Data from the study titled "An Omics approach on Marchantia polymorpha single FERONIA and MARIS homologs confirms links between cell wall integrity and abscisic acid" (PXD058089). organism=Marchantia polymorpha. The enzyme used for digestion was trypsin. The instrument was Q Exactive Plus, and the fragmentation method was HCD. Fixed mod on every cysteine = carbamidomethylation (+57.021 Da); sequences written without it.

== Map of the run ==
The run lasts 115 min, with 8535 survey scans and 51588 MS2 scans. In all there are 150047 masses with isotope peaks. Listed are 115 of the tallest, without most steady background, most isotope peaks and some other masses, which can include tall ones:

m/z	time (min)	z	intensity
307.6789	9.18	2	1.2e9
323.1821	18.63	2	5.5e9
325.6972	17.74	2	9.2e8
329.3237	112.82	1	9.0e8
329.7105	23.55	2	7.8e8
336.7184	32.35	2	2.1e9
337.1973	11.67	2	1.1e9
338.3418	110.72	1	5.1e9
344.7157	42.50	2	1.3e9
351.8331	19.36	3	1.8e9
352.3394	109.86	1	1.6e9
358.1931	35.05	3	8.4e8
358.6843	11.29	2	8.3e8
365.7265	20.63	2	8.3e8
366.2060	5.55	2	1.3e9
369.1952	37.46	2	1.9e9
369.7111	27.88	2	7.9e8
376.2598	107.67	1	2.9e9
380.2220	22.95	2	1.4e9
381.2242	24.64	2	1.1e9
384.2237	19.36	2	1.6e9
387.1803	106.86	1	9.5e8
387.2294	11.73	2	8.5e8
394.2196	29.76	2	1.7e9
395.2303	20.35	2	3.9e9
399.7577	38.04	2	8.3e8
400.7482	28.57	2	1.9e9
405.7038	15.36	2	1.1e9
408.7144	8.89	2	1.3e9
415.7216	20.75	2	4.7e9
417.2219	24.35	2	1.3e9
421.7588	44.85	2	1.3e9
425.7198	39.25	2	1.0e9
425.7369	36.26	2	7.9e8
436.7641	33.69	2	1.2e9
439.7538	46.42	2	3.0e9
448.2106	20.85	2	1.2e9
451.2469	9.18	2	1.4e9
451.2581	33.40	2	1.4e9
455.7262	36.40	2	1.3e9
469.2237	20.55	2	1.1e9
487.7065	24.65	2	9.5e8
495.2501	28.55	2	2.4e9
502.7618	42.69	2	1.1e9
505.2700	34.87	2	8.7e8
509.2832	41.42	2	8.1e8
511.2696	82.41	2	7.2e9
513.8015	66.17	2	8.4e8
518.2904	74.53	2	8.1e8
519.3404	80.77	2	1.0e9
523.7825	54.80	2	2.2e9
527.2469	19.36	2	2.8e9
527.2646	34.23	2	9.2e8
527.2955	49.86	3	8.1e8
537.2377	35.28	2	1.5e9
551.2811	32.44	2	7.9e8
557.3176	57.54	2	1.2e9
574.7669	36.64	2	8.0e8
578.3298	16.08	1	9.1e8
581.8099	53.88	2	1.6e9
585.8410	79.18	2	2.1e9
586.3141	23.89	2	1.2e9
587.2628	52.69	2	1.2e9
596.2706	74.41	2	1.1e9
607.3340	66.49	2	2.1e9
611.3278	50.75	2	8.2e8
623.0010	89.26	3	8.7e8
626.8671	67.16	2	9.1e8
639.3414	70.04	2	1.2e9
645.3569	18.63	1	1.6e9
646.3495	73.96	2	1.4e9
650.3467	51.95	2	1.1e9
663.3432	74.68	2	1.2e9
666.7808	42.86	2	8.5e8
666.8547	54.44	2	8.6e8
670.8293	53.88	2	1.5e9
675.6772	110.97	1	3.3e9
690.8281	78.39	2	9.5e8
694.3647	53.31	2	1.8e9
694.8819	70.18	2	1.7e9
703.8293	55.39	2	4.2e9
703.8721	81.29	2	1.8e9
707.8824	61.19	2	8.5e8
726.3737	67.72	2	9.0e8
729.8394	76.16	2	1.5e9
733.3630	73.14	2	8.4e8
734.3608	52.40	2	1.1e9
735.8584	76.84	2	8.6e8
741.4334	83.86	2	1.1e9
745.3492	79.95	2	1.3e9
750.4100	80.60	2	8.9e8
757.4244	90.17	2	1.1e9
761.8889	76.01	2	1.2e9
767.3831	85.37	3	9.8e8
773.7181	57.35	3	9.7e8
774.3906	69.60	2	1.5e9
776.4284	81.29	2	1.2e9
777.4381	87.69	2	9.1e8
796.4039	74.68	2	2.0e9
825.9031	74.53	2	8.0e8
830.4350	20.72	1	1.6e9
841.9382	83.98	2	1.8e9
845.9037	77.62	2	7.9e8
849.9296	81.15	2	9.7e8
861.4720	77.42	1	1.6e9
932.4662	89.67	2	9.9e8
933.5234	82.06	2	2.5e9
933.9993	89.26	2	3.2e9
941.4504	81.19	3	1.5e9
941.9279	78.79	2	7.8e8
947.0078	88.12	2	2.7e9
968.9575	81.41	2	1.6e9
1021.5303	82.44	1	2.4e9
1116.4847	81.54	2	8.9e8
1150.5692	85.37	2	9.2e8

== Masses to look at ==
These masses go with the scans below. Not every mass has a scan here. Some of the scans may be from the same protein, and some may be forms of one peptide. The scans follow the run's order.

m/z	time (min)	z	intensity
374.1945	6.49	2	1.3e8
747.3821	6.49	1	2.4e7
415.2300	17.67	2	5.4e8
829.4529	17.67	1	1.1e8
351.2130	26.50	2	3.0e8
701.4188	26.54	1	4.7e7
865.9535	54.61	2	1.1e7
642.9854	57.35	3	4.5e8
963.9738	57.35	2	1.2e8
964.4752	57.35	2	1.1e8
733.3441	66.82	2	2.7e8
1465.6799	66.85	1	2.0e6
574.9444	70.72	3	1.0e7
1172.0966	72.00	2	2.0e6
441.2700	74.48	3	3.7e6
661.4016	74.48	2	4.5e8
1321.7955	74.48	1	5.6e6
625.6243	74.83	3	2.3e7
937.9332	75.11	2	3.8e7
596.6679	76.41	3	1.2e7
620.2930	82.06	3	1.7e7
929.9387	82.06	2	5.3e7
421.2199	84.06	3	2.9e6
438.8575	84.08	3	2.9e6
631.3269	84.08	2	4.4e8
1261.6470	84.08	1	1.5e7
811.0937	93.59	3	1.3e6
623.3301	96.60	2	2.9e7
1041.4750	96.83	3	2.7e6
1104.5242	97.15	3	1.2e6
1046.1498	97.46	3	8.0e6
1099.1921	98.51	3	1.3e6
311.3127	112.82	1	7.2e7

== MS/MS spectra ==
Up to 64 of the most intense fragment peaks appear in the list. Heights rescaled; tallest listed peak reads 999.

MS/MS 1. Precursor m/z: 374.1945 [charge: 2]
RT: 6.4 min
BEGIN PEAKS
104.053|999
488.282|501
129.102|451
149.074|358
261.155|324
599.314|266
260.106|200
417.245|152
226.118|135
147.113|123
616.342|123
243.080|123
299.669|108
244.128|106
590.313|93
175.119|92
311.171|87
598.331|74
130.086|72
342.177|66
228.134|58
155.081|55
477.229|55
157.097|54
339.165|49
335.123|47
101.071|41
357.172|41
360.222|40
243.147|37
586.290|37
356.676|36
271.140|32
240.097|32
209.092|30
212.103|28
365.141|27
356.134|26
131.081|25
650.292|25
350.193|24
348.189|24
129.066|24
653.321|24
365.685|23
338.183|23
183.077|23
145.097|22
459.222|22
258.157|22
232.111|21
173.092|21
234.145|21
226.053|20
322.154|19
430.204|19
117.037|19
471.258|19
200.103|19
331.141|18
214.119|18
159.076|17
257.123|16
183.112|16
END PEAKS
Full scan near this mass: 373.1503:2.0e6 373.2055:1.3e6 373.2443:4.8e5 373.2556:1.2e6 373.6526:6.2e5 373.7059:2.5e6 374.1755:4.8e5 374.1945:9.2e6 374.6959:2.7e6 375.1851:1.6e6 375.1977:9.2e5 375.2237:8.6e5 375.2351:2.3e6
Assigned peaks: 147.113 is y1 +K | 261.155 is y2 +N | 360.222 is y3 +V | 417.245 is y4 +G | 488.282 is y5 +A | 616.342 is y6 +Q | 260.106 is b2 +MQ | 331.141 is b3 +A | 129.102 is y1-H2O | 130.086 is y1-NH3 | 243.147 is y2-H2O | 244.128 is y2-NH3 | 471.258 is y5-NH3 | 599.314 is y6-NH3 | 243.080 is b2-NH3 | 232.111 is a2 | 129.066 is int(AG) | 157.097 is int(GV) | 200.103 is int(QA) | 214.119 is int(VN) | 228.134 is int(AGV) | 257.123 is int(QAG) | 271.140 is int(GVN) | 342.177 is int(AGVN) | 101.071 is imm. Q | 104.053 is imm. M
Likeliest peptide: MQAGVNK (very high)
Protein: RuBisCO large subunit-binding protein subunit beta, chloroplastic (AXG93_3040s1370, A0A176VZV5)

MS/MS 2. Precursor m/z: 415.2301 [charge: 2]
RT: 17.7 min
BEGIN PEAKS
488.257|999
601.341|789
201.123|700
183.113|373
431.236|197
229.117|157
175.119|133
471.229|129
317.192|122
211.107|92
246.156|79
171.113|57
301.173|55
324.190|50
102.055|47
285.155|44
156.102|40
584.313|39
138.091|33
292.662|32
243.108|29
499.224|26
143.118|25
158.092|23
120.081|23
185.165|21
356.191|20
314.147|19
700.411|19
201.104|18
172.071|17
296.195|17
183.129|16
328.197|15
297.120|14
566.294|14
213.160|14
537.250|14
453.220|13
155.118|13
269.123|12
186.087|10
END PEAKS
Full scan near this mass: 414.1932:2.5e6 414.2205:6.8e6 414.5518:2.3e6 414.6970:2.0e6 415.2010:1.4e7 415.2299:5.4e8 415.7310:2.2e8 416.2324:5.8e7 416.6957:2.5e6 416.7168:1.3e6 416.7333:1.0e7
Assigned peaks: 175.119 is y1 +R | 246.156 is y2 +A | 317.192 is y3 +A | 431.236 is y4 +N | 488.257 is y5 +G | 601.341 is y6 +L | 301.173 is y6^2 | 700.411 is y7 +V | 229.117 is b2 +EV | 158.092 is y1-NH3 | 471.229 is y5-NH3 | 292.662 is y6-NH3^2 | 211.107 is b2-H2O | 324.190 is b3-H2O | 566.294 is b6-H2O | 102.055 is a1 | 201.123 is a2 | 143.118 is int(LG-CO) | 171.113 is int(LG) | 172.071 is int(GN) | 185.165 is int(VL-CO) | 186.087 is int(NA) | 213.160 is int(VL) | 243.108 is int(GNA) | 285.155 is int(LGN) | 314.147 is int(GNAA) | 356.191 is int(LGNA)
Likeliest peptide: EVLGNAAR (very high)
Protein: RuBisCO large subunit-binding protein subunit beta, chloroplastic (AXG93_3040s1370, A0A176VZV5)

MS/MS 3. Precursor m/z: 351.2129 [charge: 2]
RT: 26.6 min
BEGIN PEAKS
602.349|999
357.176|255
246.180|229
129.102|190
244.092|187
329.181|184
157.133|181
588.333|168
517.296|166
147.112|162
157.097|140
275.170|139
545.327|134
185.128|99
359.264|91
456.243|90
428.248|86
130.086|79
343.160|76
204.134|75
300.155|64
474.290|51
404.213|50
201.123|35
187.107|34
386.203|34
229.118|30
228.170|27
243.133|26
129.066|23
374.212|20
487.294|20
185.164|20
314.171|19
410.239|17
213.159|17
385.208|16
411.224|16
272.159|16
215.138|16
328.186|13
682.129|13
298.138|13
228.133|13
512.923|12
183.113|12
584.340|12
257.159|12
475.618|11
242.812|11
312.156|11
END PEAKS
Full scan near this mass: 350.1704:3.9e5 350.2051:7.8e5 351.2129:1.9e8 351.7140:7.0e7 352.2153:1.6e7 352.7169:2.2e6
Assigned peaks: 147.112 is y1 +K | 246.180 is y2 +V | 359.264 is y3 +I | 474.290 is y4 +D | 545.327 is y5 +A | 602.349 is y6 +G | 157.097 is b2 +VG | 228.133 is b3 +A | 343.160 is b4 +D | 456.243 is b5 +I | 130.086 is y1-NH3 | 228.170 is y2-H2O | 584.340 is y6-H2O | 129.102 is a2 | 428.248 is a5 | 129.066 is int(GA) | 185.164 is int(IV-CO) | 201.123 is int(DI-CO) | 213.159 is int(IV) | 229.118 is int(DI) | 244.092 is int(GAD) | 300.155 is int(ADI) | 328.186 is int(DIV) | 357.176 is int(GADI)
Likeliest peptide: VGADIVK (very high)
Protein: RuBisCO large subunit-binding protein subunit beta, chloroplastic (AXG93_3040s1370, A0A176VZV5)

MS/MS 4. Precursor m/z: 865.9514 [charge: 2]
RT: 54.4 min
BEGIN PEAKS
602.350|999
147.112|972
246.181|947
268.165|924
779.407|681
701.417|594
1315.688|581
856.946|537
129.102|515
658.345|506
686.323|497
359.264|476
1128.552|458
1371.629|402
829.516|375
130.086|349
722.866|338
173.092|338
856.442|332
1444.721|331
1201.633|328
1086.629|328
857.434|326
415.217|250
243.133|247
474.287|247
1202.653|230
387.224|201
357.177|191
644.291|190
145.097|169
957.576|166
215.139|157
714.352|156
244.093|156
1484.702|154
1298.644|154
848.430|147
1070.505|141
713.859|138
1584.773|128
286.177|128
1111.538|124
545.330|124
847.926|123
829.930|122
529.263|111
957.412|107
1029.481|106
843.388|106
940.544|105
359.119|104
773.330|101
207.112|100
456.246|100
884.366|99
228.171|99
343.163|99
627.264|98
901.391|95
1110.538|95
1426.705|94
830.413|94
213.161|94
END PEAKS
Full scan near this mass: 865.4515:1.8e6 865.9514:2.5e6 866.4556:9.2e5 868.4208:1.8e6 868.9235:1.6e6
Assigned peaks: 147.112 is y1 +K | 246.181 is y2 +V | 359.264 is y3 +I | 474.287 is y4 +D | 545.330 is y5 +A | 602.350 is y6 +G | 701.417 is y7 +V | 829.516 is y8 +K | 957.576 is y9 +Q | 1086.629 is y10 +E | 1201.633 is y11 +D | 1315.688 is y12 +N | 658.345 is y12^2 | 1444.721 is y13 +E | 722.866 is y13^2 | 779.407 is y14^2 +L | 829.930 is y15^2 +T | 173.092 is b2 +AT | 286.177 is b3 +L | 415.217 is b4 +E | 529.263 is b5 +N | 644.291 is b6 +D | 773.330 is b7 +E | 901.391 is b8 +Q | 1029.481 is b9 +K | 1128.552 is b10 +V | 1371.629 is b13 +GAD | 686.323 is b13^2 | 1484.702 is b14 +I | 129.102 is y1-H2O | 130.086 is y1-NH3 | 228.171 is y2-H2O | 940.544 is y9-NH3 | 1298.644 is y12-NH3 | 1426.705 is y13-H2O | 713.859 is y13-H2O^2 | 714.352 is y13-NH3^2 | 268.165 is b3-H2O | 627.264 is b6-NH3 | 884.366 is b8-NH3 | 1110.538 is b10-H2O | 1111.538 is b10-NH3 | 145.097 is a2 | 387.224 is a4 | 856.442 is prec-H2O^2 | 856.946 is prec-NH3^2 | 213.161 is int(IV) | 215.139 is int(TL) | 243.133 is int(LE) | 244.093 is int(EN) | 343.163 is int(VGAD) | 357.177 is int(LEN) | 359.119 is int(END)
Likeliest peptide: ATLENDEQKVGADIVK with an M+1 precursor (very high)
Protein: RuBisCO large subunit-binding protein subunit beta, chloroplastic (AXG93_3040s1370, A0A176VZV5)

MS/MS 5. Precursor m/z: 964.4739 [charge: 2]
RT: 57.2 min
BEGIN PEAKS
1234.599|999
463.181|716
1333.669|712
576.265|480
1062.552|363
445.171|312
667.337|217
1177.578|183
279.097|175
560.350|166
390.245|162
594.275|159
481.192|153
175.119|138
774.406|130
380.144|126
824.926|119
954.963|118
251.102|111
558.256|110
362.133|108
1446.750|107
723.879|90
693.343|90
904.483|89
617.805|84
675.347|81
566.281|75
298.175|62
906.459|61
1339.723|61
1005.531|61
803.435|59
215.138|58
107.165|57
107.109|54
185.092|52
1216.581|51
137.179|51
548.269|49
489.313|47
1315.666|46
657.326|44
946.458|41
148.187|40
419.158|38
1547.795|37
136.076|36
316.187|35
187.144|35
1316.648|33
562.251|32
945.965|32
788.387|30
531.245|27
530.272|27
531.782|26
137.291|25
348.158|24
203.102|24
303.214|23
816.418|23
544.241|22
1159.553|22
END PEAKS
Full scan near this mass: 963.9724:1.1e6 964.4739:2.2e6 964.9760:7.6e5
Assigned peaks: 175.119 is y1 +R | 303.214 is y2 +K | 390.245 is y3 +S | 489.313 is y4 +V | 560.350 is y5 +A | 803.435 is y7 +QD | 904.483 is y8 +T | 1005.531 is y9 +T | 1062.552 is y10 +G | 531.782 is y10^2 | 1177.578 is y11 +D | 1234.599 is y12 +G | 617.805 is y12^2 | 1333.669 is y13 +V | 667.337 is y13^2 | 1446.750 is y14 +I | 723.879 is y14^2 | 1547.795 is y15 +T | 774.406 is y15^2 | 824.926 is y16^2 +T | 906.459 is y17^2 +Y | 279.097 is b2 +DY | 380.144 is b3 +T | 481.192 is b4 +T | 594.275 is b5 +I | 693.343 is b6 +V | 1216.581 is y12-H2O | 1315.666 is y13-H2O | 1316.648 is y13-NH3 | 816.418 is y16-NH3^2 | 362.133 is b3-H2O | 463.181 is b4-H2O | 576.265 is b5-H2O | 251.102 is a2 | 566.281 is a5 | 954.963 is prec-H2O^2 | 185.092 is int(TT-H2O) | 187.144 is int(TI-CO) | 203.102 is int(TT) | 215.138 is int(TI) | 298.175 is int(TTI-H2O) | 316.187 is int(TTI) | 136.076 is imm. Y
Likeliest peptide: DYTTIVGDGTTQDAVSKR with an M+1 precursor (very high)
Protein: RuBisCO large subunit-binding protein subunit beta, chloroplastic (AXG93_3040s1370, A0A176VZV5)

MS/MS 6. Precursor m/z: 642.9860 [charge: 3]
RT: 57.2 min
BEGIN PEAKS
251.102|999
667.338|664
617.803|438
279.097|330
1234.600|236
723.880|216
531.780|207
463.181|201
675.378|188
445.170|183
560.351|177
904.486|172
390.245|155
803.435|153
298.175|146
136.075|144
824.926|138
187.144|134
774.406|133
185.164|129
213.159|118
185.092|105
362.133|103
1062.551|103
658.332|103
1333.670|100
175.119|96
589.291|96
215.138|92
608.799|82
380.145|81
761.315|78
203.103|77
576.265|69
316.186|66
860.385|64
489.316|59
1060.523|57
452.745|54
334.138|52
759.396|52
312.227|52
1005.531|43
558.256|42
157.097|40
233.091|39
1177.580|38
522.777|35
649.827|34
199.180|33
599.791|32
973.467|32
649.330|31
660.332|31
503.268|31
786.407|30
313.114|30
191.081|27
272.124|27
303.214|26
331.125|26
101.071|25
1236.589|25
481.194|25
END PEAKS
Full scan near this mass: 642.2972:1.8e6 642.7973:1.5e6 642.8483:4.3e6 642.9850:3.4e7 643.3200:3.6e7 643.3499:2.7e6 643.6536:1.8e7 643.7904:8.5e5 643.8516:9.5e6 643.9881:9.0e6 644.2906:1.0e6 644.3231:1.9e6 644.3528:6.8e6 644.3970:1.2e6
Assigned peaks: 175.119 is y1 +R | 303.214 is y2 +K | 390.245 is y3 +S | 489.316 is y4 +V | 560.351 is y5 +A | 675.378 is y6 +D | 803.435 is y7 +Q | 904.486 is y8 +T | 452.745 is y8^2 | 1005.531 is y9 +T | 503.268 is y9^2 | 1062.551 is y10 +G | 531.780 is y10^2 | 1177.580 is y11 +D | 589.291 is y11^2 | 1234.600 is y12 +G | 617.803 is y12^2 | 1333.670 is y13 +V | 667.338 is y13^2 | 723.880 is y14^2 +I | 774.406 is y15^2 +T | 824.926 is y16^2 +T | 279.097 is b2 +DY | 380.145 is b3 +T | 481.194 is b4 +T | 786.407 is y7-NH3 | 522.777 is y10-H2O^2 | 608.799 is y12-H2O^2 | 658.332 is y13-H2O^2 | 362.133 is b3-H2O | 463.181 is b4-H2O | 576.265 is b5-H2O | 251.102 is a2 | 157.097 is int(VG) | 185.092 is int(TT-H2O) | 185.164 is int(IV-CO) | 187.144 is int(TI-CO) | 203.103 is int(TT) | 213.159 is int(IV) | 215.138 is int(TI) | 272.124 is int(VGD) | 298.175 is int(TTI-H2O) | 316.186 is int(TTI) | 331.125 is int(GDGT) | 101.071 is imm. Q | 136.075 is imm. Y
Likeliest peptide: DYTTIVGDGTTQDAVSKR (very high)
Protein: RuBisCO large subunit-binding protein subunit beta, chloroplastic (AXG93_3040s1370, A0A176VZV5)

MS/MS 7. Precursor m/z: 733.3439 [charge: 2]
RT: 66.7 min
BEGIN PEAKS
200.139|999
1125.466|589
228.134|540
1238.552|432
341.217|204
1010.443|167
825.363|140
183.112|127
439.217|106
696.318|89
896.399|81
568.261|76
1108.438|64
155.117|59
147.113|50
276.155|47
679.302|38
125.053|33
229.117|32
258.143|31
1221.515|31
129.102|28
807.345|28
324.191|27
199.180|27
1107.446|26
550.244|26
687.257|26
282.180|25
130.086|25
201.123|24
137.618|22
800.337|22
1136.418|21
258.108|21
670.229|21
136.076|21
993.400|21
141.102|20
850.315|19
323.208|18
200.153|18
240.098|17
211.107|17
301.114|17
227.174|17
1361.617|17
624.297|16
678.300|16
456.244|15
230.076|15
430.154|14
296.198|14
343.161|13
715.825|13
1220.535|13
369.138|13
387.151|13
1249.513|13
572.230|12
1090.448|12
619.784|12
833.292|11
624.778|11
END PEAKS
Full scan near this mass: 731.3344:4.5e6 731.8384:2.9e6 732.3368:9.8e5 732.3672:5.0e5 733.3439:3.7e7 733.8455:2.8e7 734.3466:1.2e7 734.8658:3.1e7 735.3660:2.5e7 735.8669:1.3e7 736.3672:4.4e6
Assigned peaks: 147.113 is y1 +K | 276.155 is y2 +E | 439.217 is y3 +Y | 568.261 is y4 +E | 696.318 is y5 +Q | 825.363 is y6 +E | 896.399 is y7 +A | 1010.443 is y8 +N | 1125.466 is y9 +D | 1238.552 is y10 +I | 619.784 is y10^2 | 228.134 is b2 +NL | 341.217 is b3 +I | 456.244 is b4 +D | 129.102 is y1-H2O | 130.086 is y1-NH3 | 258.143 is y2-H2O | 807.345 is y6-H2O | 1108.438 is y9-NH3 | 1220.535 is y10-H2O | 1221.515 is y10-NH3 | 211.107 is b2-NH3 | 323.208 is b3-H2O | 324.191 is b3-NH3 | 624.297 is b6-NH3 | 200.139 is a2 | 199.180 is int(LI-CO) | 201.123 is int(ID-CO) | 227.174 is int(LI) | 229.117 is int(ID) | 230.076 is int(DN) | 240.098 is int(EQ-H2O) | 258.108 is int(EQ) | 301.114 is int(DNA) | 343.161 is int(IDN) | 369.138 is int(EQE-H2O) | 387.151 is int(EQE) | 430.154 is int(DNAE) | 136.076 is imm. Y
Likeliest peptide: NLIDNAEQEYEK (very high)
Protein: RuBisCO large subunit-binding protein subunit beta, chloroplastic (AXG93_3040s1370, A0A176VZV5)

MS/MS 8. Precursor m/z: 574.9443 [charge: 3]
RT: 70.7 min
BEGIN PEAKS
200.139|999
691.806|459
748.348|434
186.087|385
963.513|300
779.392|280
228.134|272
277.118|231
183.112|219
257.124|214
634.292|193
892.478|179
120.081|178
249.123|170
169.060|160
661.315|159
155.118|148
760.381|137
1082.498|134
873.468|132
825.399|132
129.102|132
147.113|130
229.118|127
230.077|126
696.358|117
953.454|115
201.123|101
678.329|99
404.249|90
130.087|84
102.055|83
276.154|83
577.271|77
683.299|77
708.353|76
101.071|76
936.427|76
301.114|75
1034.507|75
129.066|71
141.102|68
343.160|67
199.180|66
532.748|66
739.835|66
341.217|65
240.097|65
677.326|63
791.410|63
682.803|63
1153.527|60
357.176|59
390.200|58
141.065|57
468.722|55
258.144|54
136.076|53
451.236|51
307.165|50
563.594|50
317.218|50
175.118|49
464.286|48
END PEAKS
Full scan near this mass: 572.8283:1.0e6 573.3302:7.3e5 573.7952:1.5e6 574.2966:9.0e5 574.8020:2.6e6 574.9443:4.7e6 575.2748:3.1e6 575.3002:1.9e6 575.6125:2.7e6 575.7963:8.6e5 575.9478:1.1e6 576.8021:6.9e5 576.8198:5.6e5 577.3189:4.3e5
Relative to scan 7, this peptide measures about 257.14 Da heavier. Recurring here: that scan's b2, b3, y1 and y2. Moved by the same mass: that scan's y3 to 696.358 (y5 here), y4 to 825.399 (y6 here), y5 to 953.454 (y7 here), y6 to 1082.498 (y8 here), y7 to 1153.527 (y9 here).
Assigned peaks: 147.113 is y1 +K | 276.154 is y2 +E | 404.249 is y3 +K | 696.358 is y5 +YE | 825.399 is y6 +E | 953.454 is y7 +Q | 1082.498 is y8 +E | 1153.527 is y9 +A | 577.271 is y9^2 | 634.292 is y10^2 +N | 691.806 is y11^2 +D | 748.348 is y12^2 +I | 228.134 is b2 +NL | 341.217 is b3 +I | 129.102 is y1-H2O | 130.087 is y1-NH3 | 258.144 is y2-H2O | 936.427 is y7-NH3 | 468.722 is y7-NH3^2 | 532.748 is y8-H2O^2 | 682.803 is y11-H2O^2 | 683.299 is y11-NH3^2 | 739.835 is y12-NH3^2 | 200.139 is a2 | 201.123 is int(ID-CO) | 229.118 is int(ID) | 230.077 is int(DN) | 301.114 is int(DNA) | 343.160 is int(IDN) | 101.071 is imm. Q | 102.055 is imm. E | 136.076 is imm. Y
Likeliest peptide: NLIDNAEQEYEKEK (very high)
Protein: RuBisCO large subunit-binding protein subunit beta, chloroplastic (AXG93_3040s1370, A0A176VZV5)
Another precursor seems to contribute: GQALADEFGIK (2+), giving 186.087 is b2 | 257.124 is b3 | 317.218 is y3 | 464.286 is y4 | 708.353 is y6 | 779.392 is y7 | 892.478 is y8 | 963.513 is y9

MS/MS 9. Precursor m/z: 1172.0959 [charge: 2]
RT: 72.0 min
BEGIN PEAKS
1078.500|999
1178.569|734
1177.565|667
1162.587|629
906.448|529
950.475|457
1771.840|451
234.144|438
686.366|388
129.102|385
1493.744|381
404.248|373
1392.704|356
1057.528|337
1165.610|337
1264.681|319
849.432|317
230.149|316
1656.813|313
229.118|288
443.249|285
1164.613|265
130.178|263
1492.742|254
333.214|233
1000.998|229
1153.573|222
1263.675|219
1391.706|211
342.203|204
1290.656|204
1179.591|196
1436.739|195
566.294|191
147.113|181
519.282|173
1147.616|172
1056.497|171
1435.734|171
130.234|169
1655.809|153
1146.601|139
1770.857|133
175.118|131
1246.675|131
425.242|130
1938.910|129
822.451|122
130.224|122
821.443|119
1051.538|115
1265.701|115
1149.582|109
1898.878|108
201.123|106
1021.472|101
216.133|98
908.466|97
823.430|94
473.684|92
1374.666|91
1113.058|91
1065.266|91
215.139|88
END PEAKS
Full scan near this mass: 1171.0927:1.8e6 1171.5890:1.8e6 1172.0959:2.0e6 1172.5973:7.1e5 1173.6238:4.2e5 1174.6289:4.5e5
Assigned peaks: 147.113 is y1 +K | 234.144 is y2 +S | 333.214 is y3 +V | 404.248 is y4 +A | 519.282 is y5 +D | 906.448 is y9 | 1021.472 is y10 +D | 1078.500 is y11 +G | 1177.565 is y12 +V | 1290.656 is y13 +I | 1391.706 is y14 +T | 1655.809 is y16 +YT | 1770.857 is y17 +D | 229.118 is b2 +VE | 342.203 is b3 +L | 443.249 is b4 +T | 686.366 is b6 +KD | 849.432 is b7 +Y | 950.475 is b8 +T | 1051.538 is b9 +T | 1164.613 is b10 +I | 1263.675 is b11 +V | 1435.734 is b13 +GD | 1492.742 is b14 +G | 129.102 is y1-H2O | 216.133 is y2-H2O | 1374.666 is y14-NH3 | 1113.058 is y21-NH3^2 | 425.242 is b4-H2O | 1146.601 is b10-H2O | 1246.675 is b11-NH3 | 201.123 is a2 | 821.443 is a7 | 1162.587 is prec-NH3^2 | 215.139 is int(LT) | 230.149 is int(TK) | 822.451 is a7 iso1 | 1165.610 is b10 iso1 | 1178.569 is y12 iso1 | 1264.681 is b11 iso1 | 1392.704 is y14 iso1 | 1436.739 is b13 iso1 | 1493.744 is b14 iso1 | 1656.813 is y16 iso1
Likeliest peptide: VELTKDYTTIVGDGTTQDAVSK with an M+2 precursor (very high)
Protein: RuBisCO large subunit-binding protein subunit beta, chloroplastic (AXG93_3040s1370, A0A176VZV5)

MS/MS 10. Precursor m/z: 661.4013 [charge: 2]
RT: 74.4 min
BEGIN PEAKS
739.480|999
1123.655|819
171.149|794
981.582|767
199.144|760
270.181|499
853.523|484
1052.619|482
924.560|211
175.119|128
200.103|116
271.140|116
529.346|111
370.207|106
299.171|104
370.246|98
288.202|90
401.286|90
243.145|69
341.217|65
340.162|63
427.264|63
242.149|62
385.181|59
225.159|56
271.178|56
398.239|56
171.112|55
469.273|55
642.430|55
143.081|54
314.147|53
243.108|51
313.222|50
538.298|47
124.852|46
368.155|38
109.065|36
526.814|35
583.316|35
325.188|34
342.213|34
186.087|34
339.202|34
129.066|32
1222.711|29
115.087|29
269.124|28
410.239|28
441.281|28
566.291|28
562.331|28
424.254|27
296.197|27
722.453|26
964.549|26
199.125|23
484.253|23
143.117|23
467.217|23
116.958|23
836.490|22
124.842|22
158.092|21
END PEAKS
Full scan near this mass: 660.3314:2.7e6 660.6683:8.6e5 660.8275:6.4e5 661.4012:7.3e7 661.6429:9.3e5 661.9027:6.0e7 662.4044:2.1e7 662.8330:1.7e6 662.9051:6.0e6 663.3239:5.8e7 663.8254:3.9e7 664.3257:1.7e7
Assigned peaks: 175.119 is y1 +R | 288.202 is y2 +I | 401.286 is y3 +I | 529.346 is y4 +Q | 642.430 is y5 +I | 739.480 is y6 +P | 370.246 is y6^2 | 853.523 is y7 +N | 427.264 is y7^2 | 924.560 is y8 +A | 981.582 is y9 +G | 1052.619 is y10 +A | 526.814 is y10^2 | 1123.655 is y11 +A | 562.331 is y11^2 | 199.144 is b2 +VV | 270.181 is b3 +A | 341.217 is b4 +A | 398.239 is b5 +G | 469.273 is b6 +A | 583.316 is b7 +N | 158.092 is y1-NH3 | 271.178 is y2-NH3 | 722.453 is y6-NH3 | 836.490 is y7-NH3 | 964.549 is y9-NH3 | 566.291 is b7-NH3 | 171.149 is a2 | 313.222 is a4 | 441.281 is a6 | 115.087 is int(AA-CO) | 129.066 is int(AG) | 143.081 is int(AA) | 143.117 is int(VA-CO) | 171.112 is int(VA) | 186.087 is int(AN) | 200.103 is int(AAG) | 242.149 is int(IQ) | 243.108 is int(GAN) | 271.140 is int(AAGA) | 299.171 is int(VAAG) | 314.147 is int(AGAN) | 325.188 is int(NPI) | 339.202 is int(PIQ) | 340.162 is int(GANP)
Likeliest peptide: VVAAGANPIQIIR (very high)
Protein: RuBisCO large subunit-binding protein subunit beta, chloroplastic (AXG93_3040s1370, A0A176VZV5)

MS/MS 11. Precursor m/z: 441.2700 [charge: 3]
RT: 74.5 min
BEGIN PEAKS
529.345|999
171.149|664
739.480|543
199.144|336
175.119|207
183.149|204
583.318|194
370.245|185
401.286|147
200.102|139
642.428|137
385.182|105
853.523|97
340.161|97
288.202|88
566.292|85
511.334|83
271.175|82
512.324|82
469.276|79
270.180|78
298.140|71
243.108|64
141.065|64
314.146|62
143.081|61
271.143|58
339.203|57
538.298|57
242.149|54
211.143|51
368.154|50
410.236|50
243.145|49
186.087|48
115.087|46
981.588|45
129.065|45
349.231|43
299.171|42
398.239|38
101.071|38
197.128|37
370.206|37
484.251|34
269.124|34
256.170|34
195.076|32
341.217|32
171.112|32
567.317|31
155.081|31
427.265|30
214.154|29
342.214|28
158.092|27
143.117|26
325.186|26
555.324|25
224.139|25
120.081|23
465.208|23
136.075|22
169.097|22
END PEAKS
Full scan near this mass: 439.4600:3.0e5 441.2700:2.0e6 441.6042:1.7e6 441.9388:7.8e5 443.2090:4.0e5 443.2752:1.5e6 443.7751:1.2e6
The same neutral mass as scan 10, at another charge and at about the same time. Shared peaks include scan 10's y3, y4, y5, y6, y6^2, y7, y7^2 and y9.
Assigned peaks: 175.119 is y1 +R | 288.202 is y2 +I | 401.286 is y3 +I | 529.345 is y4 +Q | 642.428 is y5 +I | 739.480 is y6 +P | 370.245 is y6^2 | 853.523 is y7 +N | 427.265 is y7^2 | 981.588 is y9 +GA | 199.144 is b2 +VV | 270.180 is b3 +A | 341.217 is b4 +A | 398.239 is b5 +G | 469.276 is b6 +A | 583.318 is b7 +N | 158.092 is y1-NH3 | 271.175 is y2-NH3 | 511.334 is y4-H2O | 566.292 is b7-NH3 | 171.149 is a2 | 555.324 is a7 | 115.087 is int(AA-CO) | 129.065 is int(AG) | 143.081 is int(AA) | 143.117 is int(VA-CO) | 171.112 is int(VA) | 183.149 is int(PI-CO) | 186.087 is int(AN) | 200.102 is int(AAG) | 211.143 is int(PI) | 214.154 is int(IQ-CO) | 242.149 is int(IQ) | 243.108 is int(GAN) | 299.171 is int(VAAG) | 314.146 is int(AGAN) | 325.186 is int(NPI) | 339.203 is int(PIQ) | 340.161 is int(GANP) | 101.071 is imm. Q
Likeliest peptide: VVAAGANPIQIIR (very high)
Protein: RuBisCO large subunit-binding protein subunit beta, chloroplastic (AXG93_3040s1370, A0A176VZV5)

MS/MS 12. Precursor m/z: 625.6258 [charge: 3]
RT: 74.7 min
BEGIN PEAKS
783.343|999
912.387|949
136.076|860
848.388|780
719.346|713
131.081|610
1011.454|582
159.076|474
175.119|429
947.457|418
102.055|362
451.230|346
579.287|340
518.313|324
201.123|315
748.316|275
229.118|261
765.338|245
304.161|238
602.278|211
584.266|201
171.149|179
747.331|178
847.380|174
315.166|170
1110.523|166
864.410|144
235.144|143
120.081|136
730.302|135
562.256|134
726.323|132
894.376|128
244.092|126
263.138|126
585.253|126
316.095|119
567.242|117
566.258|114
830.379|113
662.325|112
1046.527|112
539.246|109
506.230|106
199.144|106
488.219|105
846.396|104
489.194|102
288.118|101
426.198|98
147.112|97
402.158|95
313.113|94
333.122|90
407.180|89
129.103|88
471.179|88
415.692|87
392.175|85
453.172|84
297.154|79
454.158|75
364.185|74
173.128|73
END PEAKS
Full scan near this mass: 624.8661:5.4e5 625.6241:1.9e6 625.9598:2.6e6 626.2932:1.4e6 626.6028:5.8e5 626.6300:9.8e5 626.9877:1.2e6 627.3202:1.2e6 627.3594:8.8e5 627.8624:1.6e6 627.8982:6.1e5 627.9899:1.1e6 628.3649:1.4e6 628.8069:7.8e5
Assigned peaks: 175.119 is y1 +R | 304.161 is y2 +E | 451.230 is y3 +F | 579.287 is y4 +Q | 726.323 is y5 +M(ox) | 783.343 is y6 +G | 392.175 is y6^2 | 912.387 is y7 +E | 1011.454 is y8 +V | 506.230 is y8^2 | 1110.523 is y9 +V | 159.076 is b2 +SA | 288.118 is b3 +E | 402.158 is b4 +N | 489.194 is b5 +S | 602.278 is b6 +L | 765.338 is b7 +Y | 864.410 is b8 +V | 562.256 is y4-NH3 | 662.325 is y5-CH4SO | 719.346 is y6-CH4SO | 848.388 is y7-CH4SO | 894.376 is y7-H2O | 947.457 is y8-CH4SO | 1046.527 is y9-CH4SO | 471.179 is b5-H2O | 584.266 is b6-H2O | 585.253 is b6-NH3 | 747.331 is b7-H2O | 748.316 is b7-NH3 | 846.396 is b8-H2O | 847.380 is b8-NH3 | 131.081 is a2 | 171.149 is int(VV-CO) | 173.128 is int(SL-CO) | 199.144 is int(VV) | 201.123 is int(SL) | 229.118 is int(VE) | 235.144 is int(YV-CO) | 244.092 is int(EN) | 263.138 is int(YV) | 297.154 is int(NSL-H2O) | 315.166 is int(NSL) | 333.122 is int(GM(ox)Q) | 364.185 is int(SLY) | 102.055 is imm. E | 120.081 is imm. F | 136.076 is imm. Y
Likeliest peptide: SAENSLYVVEGM(ox)QFER (very high)
Protein: RuBisCO large subunit-binding protein subunit beta, chloroplastic (AXG93_3040s1370, A0A176VZV5)

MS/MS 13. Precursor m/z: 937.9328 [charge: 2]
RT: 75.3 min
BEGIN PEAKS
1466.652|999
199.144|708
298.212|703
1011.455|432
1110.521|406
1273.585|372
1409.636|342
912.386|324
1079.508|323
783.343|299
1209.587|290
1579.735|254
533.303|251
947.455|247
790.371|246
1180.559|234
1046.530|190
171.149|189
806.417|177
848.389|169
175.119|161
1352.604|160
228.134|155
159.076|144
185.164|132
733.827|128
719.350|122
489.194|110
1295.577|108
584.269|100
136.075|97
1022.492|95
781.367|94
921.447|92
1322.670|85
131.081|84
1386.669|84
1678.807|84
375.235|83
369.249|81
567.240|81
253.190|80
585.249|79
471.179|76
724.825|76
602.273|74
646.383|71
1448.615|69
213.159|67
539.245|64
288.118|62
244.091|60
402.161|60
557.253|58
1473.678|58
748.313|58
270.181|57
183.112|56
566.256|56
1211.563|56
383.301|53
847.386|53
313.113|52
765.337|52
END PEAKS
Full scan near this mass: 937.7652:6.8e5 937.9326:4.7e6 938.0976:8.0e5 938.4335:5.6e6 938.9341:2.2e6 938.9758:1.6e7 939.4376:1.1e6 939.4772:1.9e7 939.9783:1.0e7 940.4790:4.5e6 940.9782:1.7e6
The same neutral mass as scan 12, in a different charge state. Shared peaks include scan 12's b5, b6, b7, y1, y6, y7, y8 and y9.
Assigned peaks: 175.119 is y1 +R | 783.343 is y6 | 912.386 is y7 +E | 1011.455 is y8 +V | 1110.521 is y9 +V | 1273.585 is y10 +Y | 1386.669 is y11 +L | 159.076 is b2 +SA | 288.118 is b3 +E | 402.161 is b4 +N | 489.194 is b5 +S | 602.273 is b6 +L | 765.337 is b7 +Y | 719.350 is y6-CH4SO | 848.389 is y7-CH4SO | 947.455 is y8-CH4SO | 1046.530 is y9-CH4SO | 1209.587 is y10-CH4SO | 1322.670 is y11-CH4SO | 471.179 is b5-H2O | 584.269 is b6-H2O | 585.249 is b6-NH3 | 748.313 is b7-NH3 | 847.386 is b8-NH3 | 131.081 is a2 | 136.075 is imm. Y
Likeliest peptide: SAENSLYVVEGM(ox)QFER (very high)
Protein: RuBisCO large subunit-binding protein subunit beta, chloroplastic (AXG93_3040s1370, A0A176VZV5)

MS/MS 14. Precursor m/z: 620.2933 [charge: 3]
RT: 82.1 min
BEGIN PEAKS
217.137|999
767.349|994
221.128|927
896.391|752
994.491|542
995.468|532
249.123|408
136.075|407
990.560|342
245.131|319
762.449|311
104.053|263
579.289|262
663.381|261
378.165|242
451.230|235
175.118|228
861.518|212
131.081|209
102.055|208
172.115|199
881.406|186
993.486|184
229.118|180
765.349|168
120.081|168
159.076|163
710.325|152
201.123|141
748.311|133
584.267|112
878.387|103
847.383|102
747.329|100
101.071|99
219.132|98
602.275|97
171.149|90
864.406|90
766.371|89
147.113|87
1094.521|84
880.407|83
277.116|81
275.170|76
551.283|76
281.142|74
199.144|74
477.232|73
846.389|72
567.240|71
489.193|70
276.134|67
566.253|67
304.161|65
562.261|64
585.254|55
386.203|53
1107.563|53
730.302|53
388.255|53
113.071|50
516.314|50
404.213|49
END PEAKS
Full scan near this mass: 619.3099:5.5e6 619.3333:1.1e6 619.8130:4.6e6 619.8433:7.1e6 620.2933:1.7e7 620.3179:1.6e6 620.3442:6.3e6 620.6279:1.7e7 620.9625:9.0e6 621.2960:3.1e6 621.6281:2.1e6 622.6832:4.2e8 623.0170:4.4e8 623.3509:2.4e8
Relative to scan 13, this peptide measures about 15.99 Da lighter. The peaks in common include scan 13's b2, b5, b6, b7 and y1. Shifted by that mass: scan 13's y6 to 767.349, y7 to 896.391, y8 to 995.468, y9 to 1094.521.
Assigned peaks: 175.118 is y1 +R | 304.161 is y2 +E | 451.230 is y3 +F | 579.289 is y4 +Q | 710.325 is y5 +M | 767.349 is y6 +G | 896.391 is y7 +E | 995.468 is y8 +V | 1094.521 is y9 +V | 159.076 is b2 +SA | 489.193 is b5 +ENS | 602.275 is b6 +L | 765.349 is b7 +Y | 864.406 is b8 +V | 562.261 is y4-NH3 | 281.142 is y4-H2O^2 | 878.387 is y7-H2O | 584.267 is b6-H2O | 585.254 is b6-NH3 | 747.329 is b7-H2O | 748.311 is b7-NH3 | 846.389 is b8-H2O | 847.383 is b8-NH3 | 131.081 is a2 | 171.149 is int(VV-CO) | 199.144 is int(VV) | 201.123 is int(SL) | 229.118 is int(VE) | 276.134 is int(QF) | 277.116 is int(FE) | 101.071 is imm. Q | 102.055 is imm. E | 104.053 is imm. M | 120.081 is imm. F | 136.075 is imm. Y
Likeliest peptide: SAENSLYVVEGMQFER (very high)
Protein: RuBisCO large subunit-binding protein subunit beta, chloroplastic (AXG93_3040s1370, A0A176VZV5)
Another precursor seems to contribute: TFEVVFQQLK (2+), giving 147.113 is y1 | 249.123 is b2 | 378.165 is b3 | 388.255 is y3 | 477.232 is b4 | 516.314 is y4 | 663.381 is y5 | 762.449 is y6 | 861.518 is y7 | 990.560 is y8

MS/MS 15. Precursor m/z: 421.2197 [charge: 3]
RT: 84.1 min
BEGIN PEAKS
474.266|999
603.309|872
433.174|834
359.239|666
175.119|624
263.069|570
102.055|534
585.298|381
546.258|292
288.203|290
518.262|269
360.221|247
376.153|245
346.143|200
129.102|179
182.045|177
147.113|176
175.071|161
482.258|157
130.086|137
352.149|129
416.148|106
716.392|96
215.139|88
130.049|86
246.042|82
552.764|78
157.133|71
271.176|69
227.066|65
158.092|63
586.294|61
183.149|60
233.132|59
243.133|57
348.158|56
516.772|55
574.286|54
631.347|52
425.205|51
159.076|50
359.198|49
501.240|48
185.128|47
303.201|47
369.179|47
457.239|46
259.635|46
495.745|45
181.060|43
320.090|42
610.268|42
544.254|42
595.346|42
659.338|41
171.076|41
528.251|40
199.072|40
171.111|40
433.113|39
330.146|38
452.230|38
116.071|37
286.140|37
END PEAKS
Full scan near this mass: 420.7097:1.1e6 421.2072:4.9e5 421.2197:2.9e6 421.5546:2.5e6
Assigned peaks: 175.119 is y1 +R | 288.203 is y2 +I | 359.239 is y3 +A | 474.266 is y4 +D | 603.309 is y5 +E | 716.392 is y6 +L | 263.069 is b2 +DM(ox) | 376.153 is b3 +I | 433.174 is b4 +G | 546.258 is b5 +I | 659.338 is b6 +L | 158.092 is y1-NH3 | 271.176 is y2-NH3 | 457.239 is y4-NH3 | 585.298 is y5-H2O | 199.072 is b2-CH4SO | 369.179 is b4-CH4SO | 482.258 is b5-CH4SO | 528.251 is b5-H2O | 595.346 is b6-CH4SO | 348.158 is a3 | 518.262 is a5 | 631.347 is a6 | 157.133 is int(AI-CO) | 171.111 is int(IG) | 185.128 is int(AI) | 215.139 is int(LE-CO) | 243.133 is int(LE) | 102.055 is imm. E
Likeliest peptide: DM(ox)IGILEDAIR (very high)
Protein: RuBisCO large subunit-binding protein subunit beta, chloroplastic (AXG93_3040s1370, A0A176VZV5)

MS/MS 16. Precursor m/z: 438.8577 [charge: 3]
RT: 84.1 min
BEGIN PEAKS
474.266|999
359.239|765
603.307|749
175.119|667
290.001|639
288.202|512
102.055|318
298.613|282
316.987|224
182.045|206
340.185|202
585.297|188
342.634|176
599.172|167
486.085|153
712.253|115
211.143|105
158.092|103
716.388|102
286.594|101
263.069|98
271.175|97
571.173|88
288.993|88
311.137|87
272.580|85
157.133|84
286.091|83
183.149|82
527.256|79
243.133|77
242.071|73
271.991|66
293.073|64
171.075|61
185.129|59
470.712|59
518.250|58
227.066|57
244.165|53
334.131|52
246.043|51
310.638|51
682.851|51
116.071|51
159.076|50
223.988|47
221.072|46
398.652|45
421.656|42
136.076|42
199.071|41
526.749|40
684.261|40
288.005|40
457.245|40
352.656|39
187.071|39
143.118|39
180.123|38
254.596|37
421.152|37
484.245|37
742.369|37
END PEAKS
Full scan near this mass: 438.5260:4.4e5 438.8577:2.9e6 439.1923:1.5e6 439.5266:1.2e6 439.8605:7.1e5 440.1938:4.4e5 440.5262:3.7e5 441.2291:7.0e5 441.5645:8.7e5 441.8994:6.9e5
Assigned peaks: -
Likeliest peptide: unassigned

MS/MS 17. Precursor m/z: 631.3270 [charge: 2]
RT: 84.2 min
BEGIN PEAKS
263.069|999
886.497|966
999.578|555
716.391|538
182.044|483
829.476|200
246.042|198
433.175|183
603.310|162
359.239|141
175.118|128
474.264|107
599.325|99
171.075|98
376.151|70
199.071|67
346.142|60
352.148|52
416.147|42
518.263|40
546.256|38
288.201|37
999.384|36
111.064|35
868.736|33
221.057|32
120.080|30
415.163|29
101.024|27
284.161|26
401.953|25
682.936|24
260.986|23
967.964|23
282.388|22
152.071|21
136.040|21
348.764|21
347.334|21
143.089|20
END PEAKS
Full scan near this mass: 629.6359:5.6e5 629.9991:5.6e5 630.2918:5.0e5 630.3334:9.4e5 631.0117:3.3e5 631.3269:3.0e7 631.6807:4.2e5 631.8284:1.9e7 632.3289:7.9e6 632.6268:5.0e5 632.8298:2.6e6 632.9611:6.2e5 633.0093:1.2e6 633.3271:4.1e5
Same neutral mass as scan 15, at another charge and at about the same time. Recurring here: scan 15's b4, b5, y1, y2, y3, y4, y5 and y6.
Assigned peaks: 175.118 is y1 +R | 288.201 is y2 +I | 359.239 is y3 +A | 474.264 is y4 +D | 603.310 is y5 +E | 716.391 is y6 +L | 829.476 is y7 +I | 886.497 is y8 +G | 999.578 is y9 +I | 263.069 is b2 +DM(ox) | 376.151 is b3 +I | 433.175 is b4 +G | 546.256 is b5 +I | 199.071 is b2-CH4SO | 415.163 is b4-H2O | 518.263 is a5 | 599.325 is prec-CH4SO^2
Likeliest peptide: DM(ox)IGILEDAIR (very high)
Protein: RuBisCO large subunit-binding protein subunit beta, chloroplastic (AXG93_3040s1370, A0A176VZV5)

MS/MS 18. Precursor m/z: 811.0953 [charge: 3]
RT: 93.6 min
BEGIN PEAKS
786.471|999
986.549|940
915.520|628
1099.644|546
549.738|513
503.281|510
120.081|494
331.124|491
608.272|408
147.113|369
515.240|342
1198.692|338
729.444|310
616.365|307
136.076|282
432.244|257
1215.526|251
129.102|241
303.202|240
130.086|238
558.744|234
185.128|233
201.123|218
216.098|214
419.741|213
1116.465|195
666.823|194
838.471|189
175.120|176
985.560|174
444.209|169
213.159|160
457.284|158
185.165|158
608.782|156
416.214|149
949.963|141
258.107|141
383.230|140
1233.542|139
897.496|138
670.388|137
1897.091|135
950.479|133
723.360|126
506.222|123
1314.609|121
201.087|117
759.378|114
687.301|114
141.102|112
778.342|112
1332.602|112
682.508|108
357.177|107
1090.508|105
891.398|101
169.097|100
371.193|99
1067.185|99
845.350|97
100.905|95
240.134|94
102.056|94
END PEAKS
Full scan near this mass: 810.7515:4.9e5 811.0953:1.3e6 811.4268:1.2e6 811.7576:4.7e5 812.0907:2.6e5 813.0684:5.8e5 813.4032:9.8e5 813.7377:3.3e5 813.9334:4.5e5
Assigned peaks: 147.113 is y1 +K | 303.202 is y3 +GV | 432.244 is y4 +E | 503.281 is y5 +A | 616.365 is y6 +I | 729.444 is y7 +L | 786.471 is y8 +G | 915.520 is y9 +Q(deam) | 986.549 is y10 +A | 1099.644 is y11 +L | 1198.692 is y12 +V | 216.098 is b2 +TN | 331.124 is b3 +D | 444.209 is b4 +L | 515.240 is b5 +A | 687.301 is b7 +GD | 845.350 is b9 +GT | 1233.542 is b13 | 1332.602 is b14 +V | 129.102 is y1-H2O | 130.086 is y1-NH3 | 897.496 is y9-H2O | 1116.465 is b12-H2O | 1215.526 is b13-H2O | 1314.609 is b14-H2O | 416.214 is a4 | 185.128 is int(LA) | 185.165 is int(VL-CO) | 201.087 is int(AQ(deam)) | 213.159 is int(VL) | 258.107 is int(AQ(deam)G) | 357.177 is int(DLAG) | 371.193 is int(LAQ(deam)G) | 102.056 is imm. E
Likeliest peptide: TNDLAGDGTTTSVVLAQ(deam)GLIAEGVK (high)
Protein: RuBisCO large subunit-binding protein subunit beta, chloroplastic (AXG93_3040s1370, A0A176VZV5)

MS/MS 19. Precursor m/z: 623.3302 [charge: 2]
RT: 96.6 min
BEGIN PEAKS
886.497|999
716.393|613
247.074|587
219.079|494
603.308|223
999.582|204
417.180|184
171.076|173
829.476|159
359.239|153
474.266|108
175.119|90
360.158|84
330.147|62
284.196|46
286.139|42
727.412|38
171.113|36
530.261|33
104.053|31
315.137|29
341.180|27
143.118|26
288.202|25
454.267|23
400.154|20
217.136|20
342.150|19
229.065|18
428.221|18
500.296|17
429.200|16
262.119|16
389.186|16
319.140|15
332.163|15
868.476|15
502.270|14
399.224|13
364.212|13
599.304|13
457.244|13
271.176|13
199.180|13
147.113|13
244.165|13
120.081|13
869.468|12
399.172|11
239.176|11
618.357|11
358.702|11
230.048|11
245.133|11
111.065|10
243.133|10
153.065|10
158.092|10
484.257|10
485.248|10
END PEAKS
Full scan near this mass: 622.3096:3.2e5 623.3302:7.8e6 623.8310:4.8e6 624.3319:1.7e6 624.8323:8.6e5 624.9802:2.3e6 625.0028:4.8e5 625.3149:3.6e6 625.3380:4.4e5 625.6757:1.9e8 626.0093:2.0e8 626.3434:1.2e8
Compared with scan 15, the neutral mass is about 15.99 Da lighter. The peaks in common include scan 15's y1, y2, y3, y4, y5 and y6. Moved by the same mass: scan 15's b2 to 247.074, b3 to 360.158, b4 to 417.180, b5 to 530.261.
Assigned peaks: 175.119 is y1 +R | 288.202 is y2 +I | 359.239 is y3 +A | 474.266 is y4 +D | 603.308 is y5 +E | 716.393 is y6 +L | 358.702 is y6^2 | 829.476 is y7 +I | 886.497 is y8 +G | 999.582 is y9 +I | 500.296 is y9^2 | 247.074 is b2 +DM | 360.158 is b3 +I | 417.180 is b4 +G | 530.261 is b5 +I | 158.092 is y1-NH3 | 271.176 is y2-NH3 | 457.244 is y4-NH3 | 869.468 is y8-NH3 | 229.065 is b2-H2O | 342.150 is b3-H2O | 399.172 is b4-H2O | 219.079 is a2 | 332.163 is a3 | 389.186 is a4 | 502.270 is a5 | 143.118 is int(IG-CO) | 171.113 is int(IG) | 217.136 is int(MI-CO) | 243.133 is int(LE) | 245.133 is int(MI) | 284.196 is int(IGI) | 429.200 is int(LEDA) | 104.053 is imm. M
Likeliest peptide: DMIGILEDAIR (very high)
Protein: RuBisCO large subunit-binding protein subunit beta, chloroplastic (AXG93_3040s1370, A0A176VZV5)

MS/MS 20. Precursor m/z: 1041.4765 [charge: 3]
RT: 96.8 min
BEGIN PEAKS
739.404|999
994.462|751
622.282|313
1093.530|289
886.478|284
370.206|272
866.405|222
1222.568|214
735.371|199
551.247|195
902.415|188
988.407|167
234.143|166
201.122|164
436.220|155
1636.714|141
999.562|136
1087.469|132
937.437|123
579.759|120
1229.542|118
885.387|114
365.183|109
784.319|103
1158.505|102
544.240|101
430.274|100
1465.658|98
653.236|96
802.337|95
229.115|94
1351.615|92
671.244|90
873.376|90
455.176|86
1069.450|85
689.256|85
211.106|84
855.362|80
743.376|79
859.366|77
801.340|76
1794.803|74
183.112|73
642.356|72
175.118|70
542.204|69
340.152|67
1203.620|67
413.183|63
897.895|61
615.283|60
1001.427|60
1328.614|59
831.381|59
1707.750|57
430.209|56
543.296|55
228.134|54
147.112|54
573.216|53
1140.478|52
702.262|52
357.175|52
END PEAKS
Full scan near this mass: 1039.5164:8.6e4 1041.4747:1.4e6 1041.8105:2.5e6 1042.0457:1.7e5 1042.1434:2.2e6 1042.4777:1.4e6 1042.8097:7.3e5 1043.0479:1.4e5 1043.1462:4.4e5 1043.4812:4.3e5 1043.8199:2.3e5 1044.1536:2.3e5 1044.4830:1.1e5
Assigned peaks: 147.112 is y1 +K | 234.143 is y2 +S | 365.183 is y3 +M | 436.220 is y4 +A | 551.247 is y5 +D | 622.282 is y6 +A | 735.371 is y7 +I | 866.405 is y8 +M | 937.437 is y9 +A | 994.462 is y10 +G | 1093.530 is y11 +V | 1222.568 is y12 +E | 1351.615 is y13 +E | 1465.658 is y14 +N | 1636.714 is y16 +GN | 1707.750 is y17 +A | 1794.803 is y18 +S | 897.895 is y18^2 | 229.115 is b2 +EV | 689.256 is b6 | 802.337 is b7 +L | 873.376 is b8 +A | 988.407 is b9 +D | 1087.469 is b10 +V | 1158.505 is b11 +A | 1229.542 is b12 +A | 1328.614 is b13 +V | 211.106 is b2-H2O | 340.152 is b3-H2O | 455.176 is b4-H2O | 542.204 is b5-H2O | 671.244 is b6-H2O | 855.362 is b8-H2O | 1069.450 is b10-H2O | 201.122 is a2 | 228.134 is int(VGA) | 357.175 is int(ADVA)
Likeliest peptide: EVEDSELADVAAVSAGNNEEVGAMIADAMSK (very high)
Protein: RuBisCO large subunit-binding protein subunit beta, chloroplastic (AXG93_3040s1370, A0A176VZV5)

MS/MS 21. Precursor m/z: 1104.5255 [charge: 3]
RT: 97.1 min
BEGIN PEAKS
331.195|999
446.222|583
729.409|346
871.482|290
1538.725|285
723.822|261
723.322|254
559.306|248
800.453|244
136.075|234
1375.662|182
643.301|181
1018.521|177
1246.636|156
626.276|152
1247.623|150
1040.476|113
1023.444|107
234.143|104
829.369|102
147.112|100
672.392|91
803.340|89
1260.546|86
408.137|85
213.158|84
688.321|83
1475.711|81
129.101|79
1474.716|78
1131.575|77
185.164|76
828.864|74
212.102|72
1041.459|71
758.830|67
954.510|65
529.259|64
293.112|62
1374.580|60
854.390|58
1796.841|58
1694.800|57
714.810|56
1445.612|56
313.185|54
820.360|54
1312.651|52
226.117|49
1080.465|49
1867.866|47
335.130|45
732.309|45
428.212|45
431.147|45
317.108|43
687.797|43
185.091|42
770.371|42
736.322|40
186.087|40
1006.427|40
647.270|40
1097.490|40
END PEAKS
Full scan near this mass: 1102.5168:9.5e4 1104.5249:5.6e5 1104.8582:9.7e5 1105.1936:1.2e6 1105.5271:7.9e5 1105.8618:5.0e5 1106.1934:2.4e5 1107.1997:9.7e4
Assigned peaks: 147.112 is y1 +K | 234.143 is y2 +S | 331.195 is y3 +P | 446.222 is y4 +D | 559.306 is y5 +I | 672.392 is y6 +I | 729.409 is y7 +G | 800.453 is y8 +A | 871.482 is y9 +A | 1018.521 is y10 +M(ox) | 1246.636 is y12 +DL | 1375.662 is y13 +E | 1538.725 is y14 +Y | 1694.800 is y16 +GV | 213.158 is b2 +VL | 529.259 is b5 +SND | 643.301 is b6 +N | 854.390 is b8 +PN | 1040.476 is b9 +W | 1097.490 is b10 +G | 1260.546 is b11 +Y | 1374.580 is b12 +N | 1445.612 is b13 +A | 129.101 is y1-H2O | 313.185 is y3-H2O | 428.212 is y4-H2O | 626.276 is b6-NH3 | 723.322 is b7-NH3 | 1023.444 is b9-NH3 | 1080.465 is b10-NH3 | 185.164 is a2 | 185.091 is int(PS) | 186.087 is int(NA) | 212.102 is int(NP) | 293.112 is int(YE) | 317.108 is int(SND) | 335.130 is int(GYN) | 408.137 is int(YED) | 431.147 is int(SNDN) | 732.309 is int(PNWGYN) | 136.075 is imm. Y
Likeliest peptide: VLSNDNPNWGYNAATGVYEDLM(ox)AAGIIDPSK (very high)
Protein: RuBisCO large subunit-binding protein subunit beta, chloroplastic (AXG93_3040s1370, A0A176VZV5)

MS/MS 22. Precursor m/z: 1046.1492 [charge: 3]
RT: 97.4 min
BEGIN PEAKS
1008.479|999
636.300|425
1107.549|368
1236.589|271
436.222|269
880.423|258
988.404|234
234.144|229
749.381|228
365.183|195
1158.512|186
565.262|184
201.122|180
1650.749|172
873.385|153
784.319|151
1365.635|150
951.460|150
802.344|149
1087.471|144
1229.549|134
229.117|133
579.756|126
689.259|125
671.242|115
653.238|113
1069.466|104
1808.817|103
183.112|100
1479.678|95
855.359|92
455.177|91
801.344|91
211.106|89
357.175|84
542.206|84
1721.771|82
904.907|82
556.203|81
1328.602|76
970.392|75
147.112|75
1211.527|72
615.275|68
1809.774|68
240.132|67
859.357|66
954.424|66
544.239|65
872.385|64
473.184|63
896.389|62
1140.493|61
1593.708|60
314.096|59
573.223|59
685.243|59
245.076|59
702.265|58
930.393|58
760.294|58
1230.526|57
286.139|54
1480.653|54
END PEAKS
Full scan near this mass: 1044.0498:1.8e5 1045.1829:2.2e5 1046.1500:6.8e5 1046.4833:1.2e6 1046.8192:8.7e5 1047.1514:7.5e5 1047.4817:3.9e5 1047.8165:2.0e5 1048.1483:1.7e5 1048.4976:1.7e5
Assigned peaks: -
Likeliest peptide: no reliable match

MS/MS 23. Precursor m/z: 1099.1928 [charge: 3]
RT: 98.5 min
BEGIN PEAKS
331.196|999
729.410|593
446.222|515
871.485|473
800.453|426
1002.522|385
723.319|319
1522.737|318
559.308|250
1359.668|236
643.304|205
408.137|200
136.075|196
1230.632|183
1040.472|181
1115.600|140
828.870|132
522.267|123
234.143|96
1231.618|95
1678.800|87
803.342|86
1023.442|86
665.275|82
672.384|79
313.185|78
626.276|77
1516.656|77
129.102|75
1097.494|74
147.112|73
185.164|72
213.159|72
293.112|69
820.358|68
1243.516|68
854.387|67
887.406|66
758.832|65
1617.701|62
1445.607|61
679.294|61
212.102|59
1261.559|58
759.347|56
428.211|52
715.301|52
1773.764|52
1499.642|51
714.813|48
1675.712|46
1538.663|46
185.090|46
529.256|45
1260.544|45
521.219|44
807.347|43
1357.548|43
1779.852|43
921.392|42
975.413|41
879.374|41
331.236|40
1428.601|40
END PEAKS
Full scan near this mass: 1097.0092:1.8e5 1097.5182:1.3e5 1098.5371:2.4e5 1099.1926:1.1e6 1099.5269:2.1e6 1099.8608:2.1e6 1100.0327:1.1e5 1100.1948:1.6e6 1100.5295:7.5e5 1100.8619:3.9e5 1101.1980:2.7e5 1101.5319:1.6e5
Relative to scan 21, the neutral mass is about 16.00 Da lighter. Recurring here: that scan's y2, y3, y4, y5, y6, y7, y8 and y9. Moved by the same mass: that scan's y10 to 1002.522, y12 to 1230.632, y13 to 1359.668, y14 to 1522.737, y16 to 1678.800.
Assigned peaks: 147.112 is y1 +K | 234.143 is y2 +S | 331.196 is y3 +P | 446.222 is y4 +D | 559.308 is y5 +I | 672.384 is y6 +I | 729.410 is y7 +G | 800.453 is y8 +A | 871.485 is y9 +A | 1002.522 is y10 +M | 1115.600 is y11 +L | 1230.632 is y12 +D | 1359.668 is y13 +E | 1522.737 is y14 +Y | 1678.800 is y16 +GV | 1779.852 is y17 +T | 213.159 is b2 +VL | 529.256 is b5 +SND | 643.304 is b6 +N | 854.387 is b8 +PN | 1040.472 is b9 +W | 1097.494 is b10 +G | 1260.544 is b11 +Y | 1445.607 is b13 +NA | 1516.656 is b14 +A | 1617.701 is b15 +T | 129.102 is y1-H2O | 313.185 is y3-H2O | 428.211 is y4-H2O | 626.276 is b6-NH3 | 723.319 is b7-NH3 | 1023.442 is b9-NH3 | 1243.516 is b11-NH3 | 1357.548 is b12-NH3 | 1428.601 is b13-NH3 | 1499.642 is b14-NH3 | 185.164 is a2 | 185.090 is int(PS) | 212.102 is int(NP) | 293.112 is int(YE) | 408.137 is int(YED) | 521.219 is int(YEDL) | 136.075 is imm. Y
Likeliest peptide: VLSNDNPNWGYNAATGVYEDLMAAGIIDPSK (very high)
Protein: RuBisCO large subunit-binding protein subunit beta, chloroplastic (AXG93_3040s1370, A0A176VZV5)

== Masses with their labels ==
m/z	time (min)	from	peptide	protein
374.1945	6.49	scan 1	MQAGVNK	RuBisCO large subunit-binding protein subunit beta, chloroplastic (A0A176VZV5)
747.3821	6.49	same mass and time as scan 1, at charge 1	MQAGVNK	RuBisCO large subunit-binding protein subunit beta, chloroplastic (A0A176VZV5)
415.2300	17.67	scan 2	EVLGNAAR	RuBisCO large subunit-binding protein subunit beta, chloroplastic (A0A176VZV5)
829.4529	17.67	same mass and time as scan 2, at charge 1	EVLGNAAR	RuBisCO large subunit-binding protein subunit beta, chloroplastic (A0A176VZV5)
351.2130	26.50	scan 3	VGADIVK	RuBisCO large subunit-binding protein subunit beta, chloroplastic (A0A176VZV5)
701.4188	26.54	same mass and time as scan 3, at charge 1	VGADIVK	RuBisCO large subunit-binding protein subunit beta, chloroplastic (A0A176VZV5)
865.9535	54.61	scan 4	ATLENDEQKVGADIVK with an M+1 precursor	RuBisCO large subunit-binding protein subunit beta, chloroplastic (A0A176VZV5)
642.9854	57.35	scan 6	DYTTIVGDGTTQDAVSKR	RuBisCO large subunit-binding protein subunit beta, chloroplastic (A0A176VZV5)
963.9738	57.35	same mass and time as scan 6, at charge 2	DYTTIVGDGTTQDAVSKR	RuBisCO large subunit-binding protein subunit beta, chloroplastic (A0A176VZV5)
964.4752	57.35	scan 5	DYTTIVGDGTTQDAVSKR with an M+1 precursor	RuBisCO large subunit-binding protein subunit beta, chloroplastic (A0A176VZV5)
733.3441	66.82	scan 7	NLIDNAEQEYEK	RuBisCO large subunit-binding protein subunit beta, chloroplastic (A0A176VZV5)
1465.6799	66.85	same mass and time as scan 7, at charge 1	NLIDNAEQEYEK	RuBisCO large subunit-binding protein subunit beta, chloroplastic (A0A176VZV5)
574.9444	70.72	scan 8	NLIDNAEQEYEKEK	RuBisCO large subunit-binding protein subunit beta, chloroplastic (A0A176VZV5)
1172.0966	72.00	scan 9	VELTKDYTTIVGDGTTQDAVSK with an M+2 precursor	RuBisCO large subunit-binding protein subunit beta, chloroplastic (A0A176VZV5)
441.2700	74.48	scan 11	VVAAGANPIQIIR	RuBisCO large subunit-binding protein subunit beta, chloroplastic (A0A176VZV5)
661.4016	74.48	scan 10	VVAAGANPIQIIR	RuBisCO large subunit-binding protein subunit beta, chloroplastic (A0A176VZV5)
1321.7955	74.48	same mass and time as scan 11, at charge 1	VVAAGANPIQIIR	RuBisCO large subunit-binding protein subunit beta, chloroplastic (A0A176VZV5)
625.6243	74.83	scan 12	SAENSLYVVEGM(ox)QFER	RuBisCO large subunit-binding protein subunit beta, chloroplastic (A0A176VZV5)
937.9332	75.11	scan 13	SAENSLYVVEGM(ox)QFER	RuBisCO large subunit-binding protein subunit beta, chloroplastic (A0A176VZV5)
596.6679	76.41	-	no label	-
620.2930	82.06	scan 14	SAENSLYVVEGMQFER	RuBisCO large subunit-binding protein subunit beta, chloroplastic (A0A176VZV5)
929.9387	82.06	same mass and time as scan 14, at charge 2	SAENSLYVVEGMQFER	RuBisCO large subunit-binding protein subunit beta, chloroplastic (A0A176VZV5)
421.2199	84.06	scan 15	DM(ox)IGILEDAIR	RuBisCO large subunit-binding protein subunit beta, chloroplastic (A0A176VZV5)
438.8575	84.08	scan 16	no label	-
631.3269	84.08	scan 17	DM(ox)IGILEDAIR	RuBisCO large subunit-binding protein subunit beta, chloroplastic (A0A176VZV5)
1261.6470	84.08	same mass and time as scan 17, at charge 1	DM(ox)IGILEDAIR	RuBisCO large subunit-binding protein subunit beta, chloroplastic (A0A176VZV5)
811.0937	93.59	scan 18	TNDLAGDGTTTSVVLAQ(deam)GLIAEGVK	RuBisCO large subunit-binding protein subunit beta, chloroplastic (A0A176VZV5)
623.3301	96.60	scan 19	DMIGILEDAIR	RuBisCO large subunit-binding protein subunit beta, chloroplastic (A0A176VZV5)
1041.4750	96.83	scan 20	EVEDSELADVAAVSAGNNEEVGAMIADAMSK	RuBisCO large subunit-binding protein subunit beta, chloroplastic (A0A176VZV5)
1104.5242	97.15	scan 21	VLSNDNPNWGYNAATGVYEDLM(ox)AAGIIDPSK	RuBisCO large subunit-binding protein subunit beta, chloroplastic (A0A176VZV5)
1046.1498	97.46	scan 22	no label	-
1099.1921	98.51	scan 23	VLSNDNPNWGYNAATGVYEDLMAAGIIDPSK	RuBisCO large subunit-binding protein subunit beta, chloroplastic (A0A176VZV5)
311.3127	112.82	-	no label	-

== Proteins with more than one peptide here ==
- Scans 1, 2, 3, 4, 5, 6, 7, 8, 9, 10, 11, 12, 13, 14, 15, 17, 18, 19, 20, 21 and 23: 14 peptides of RuBisCO large subunit-binding protein subunit beta, chloroplastic (AXG93_3040s1370, A0A176VZV5). These scans cover residues 84-90, 149-186, 205-235, 249-264, 299-309, 382-412, 418-431, 498-513 and 538-568 of its 613 residues.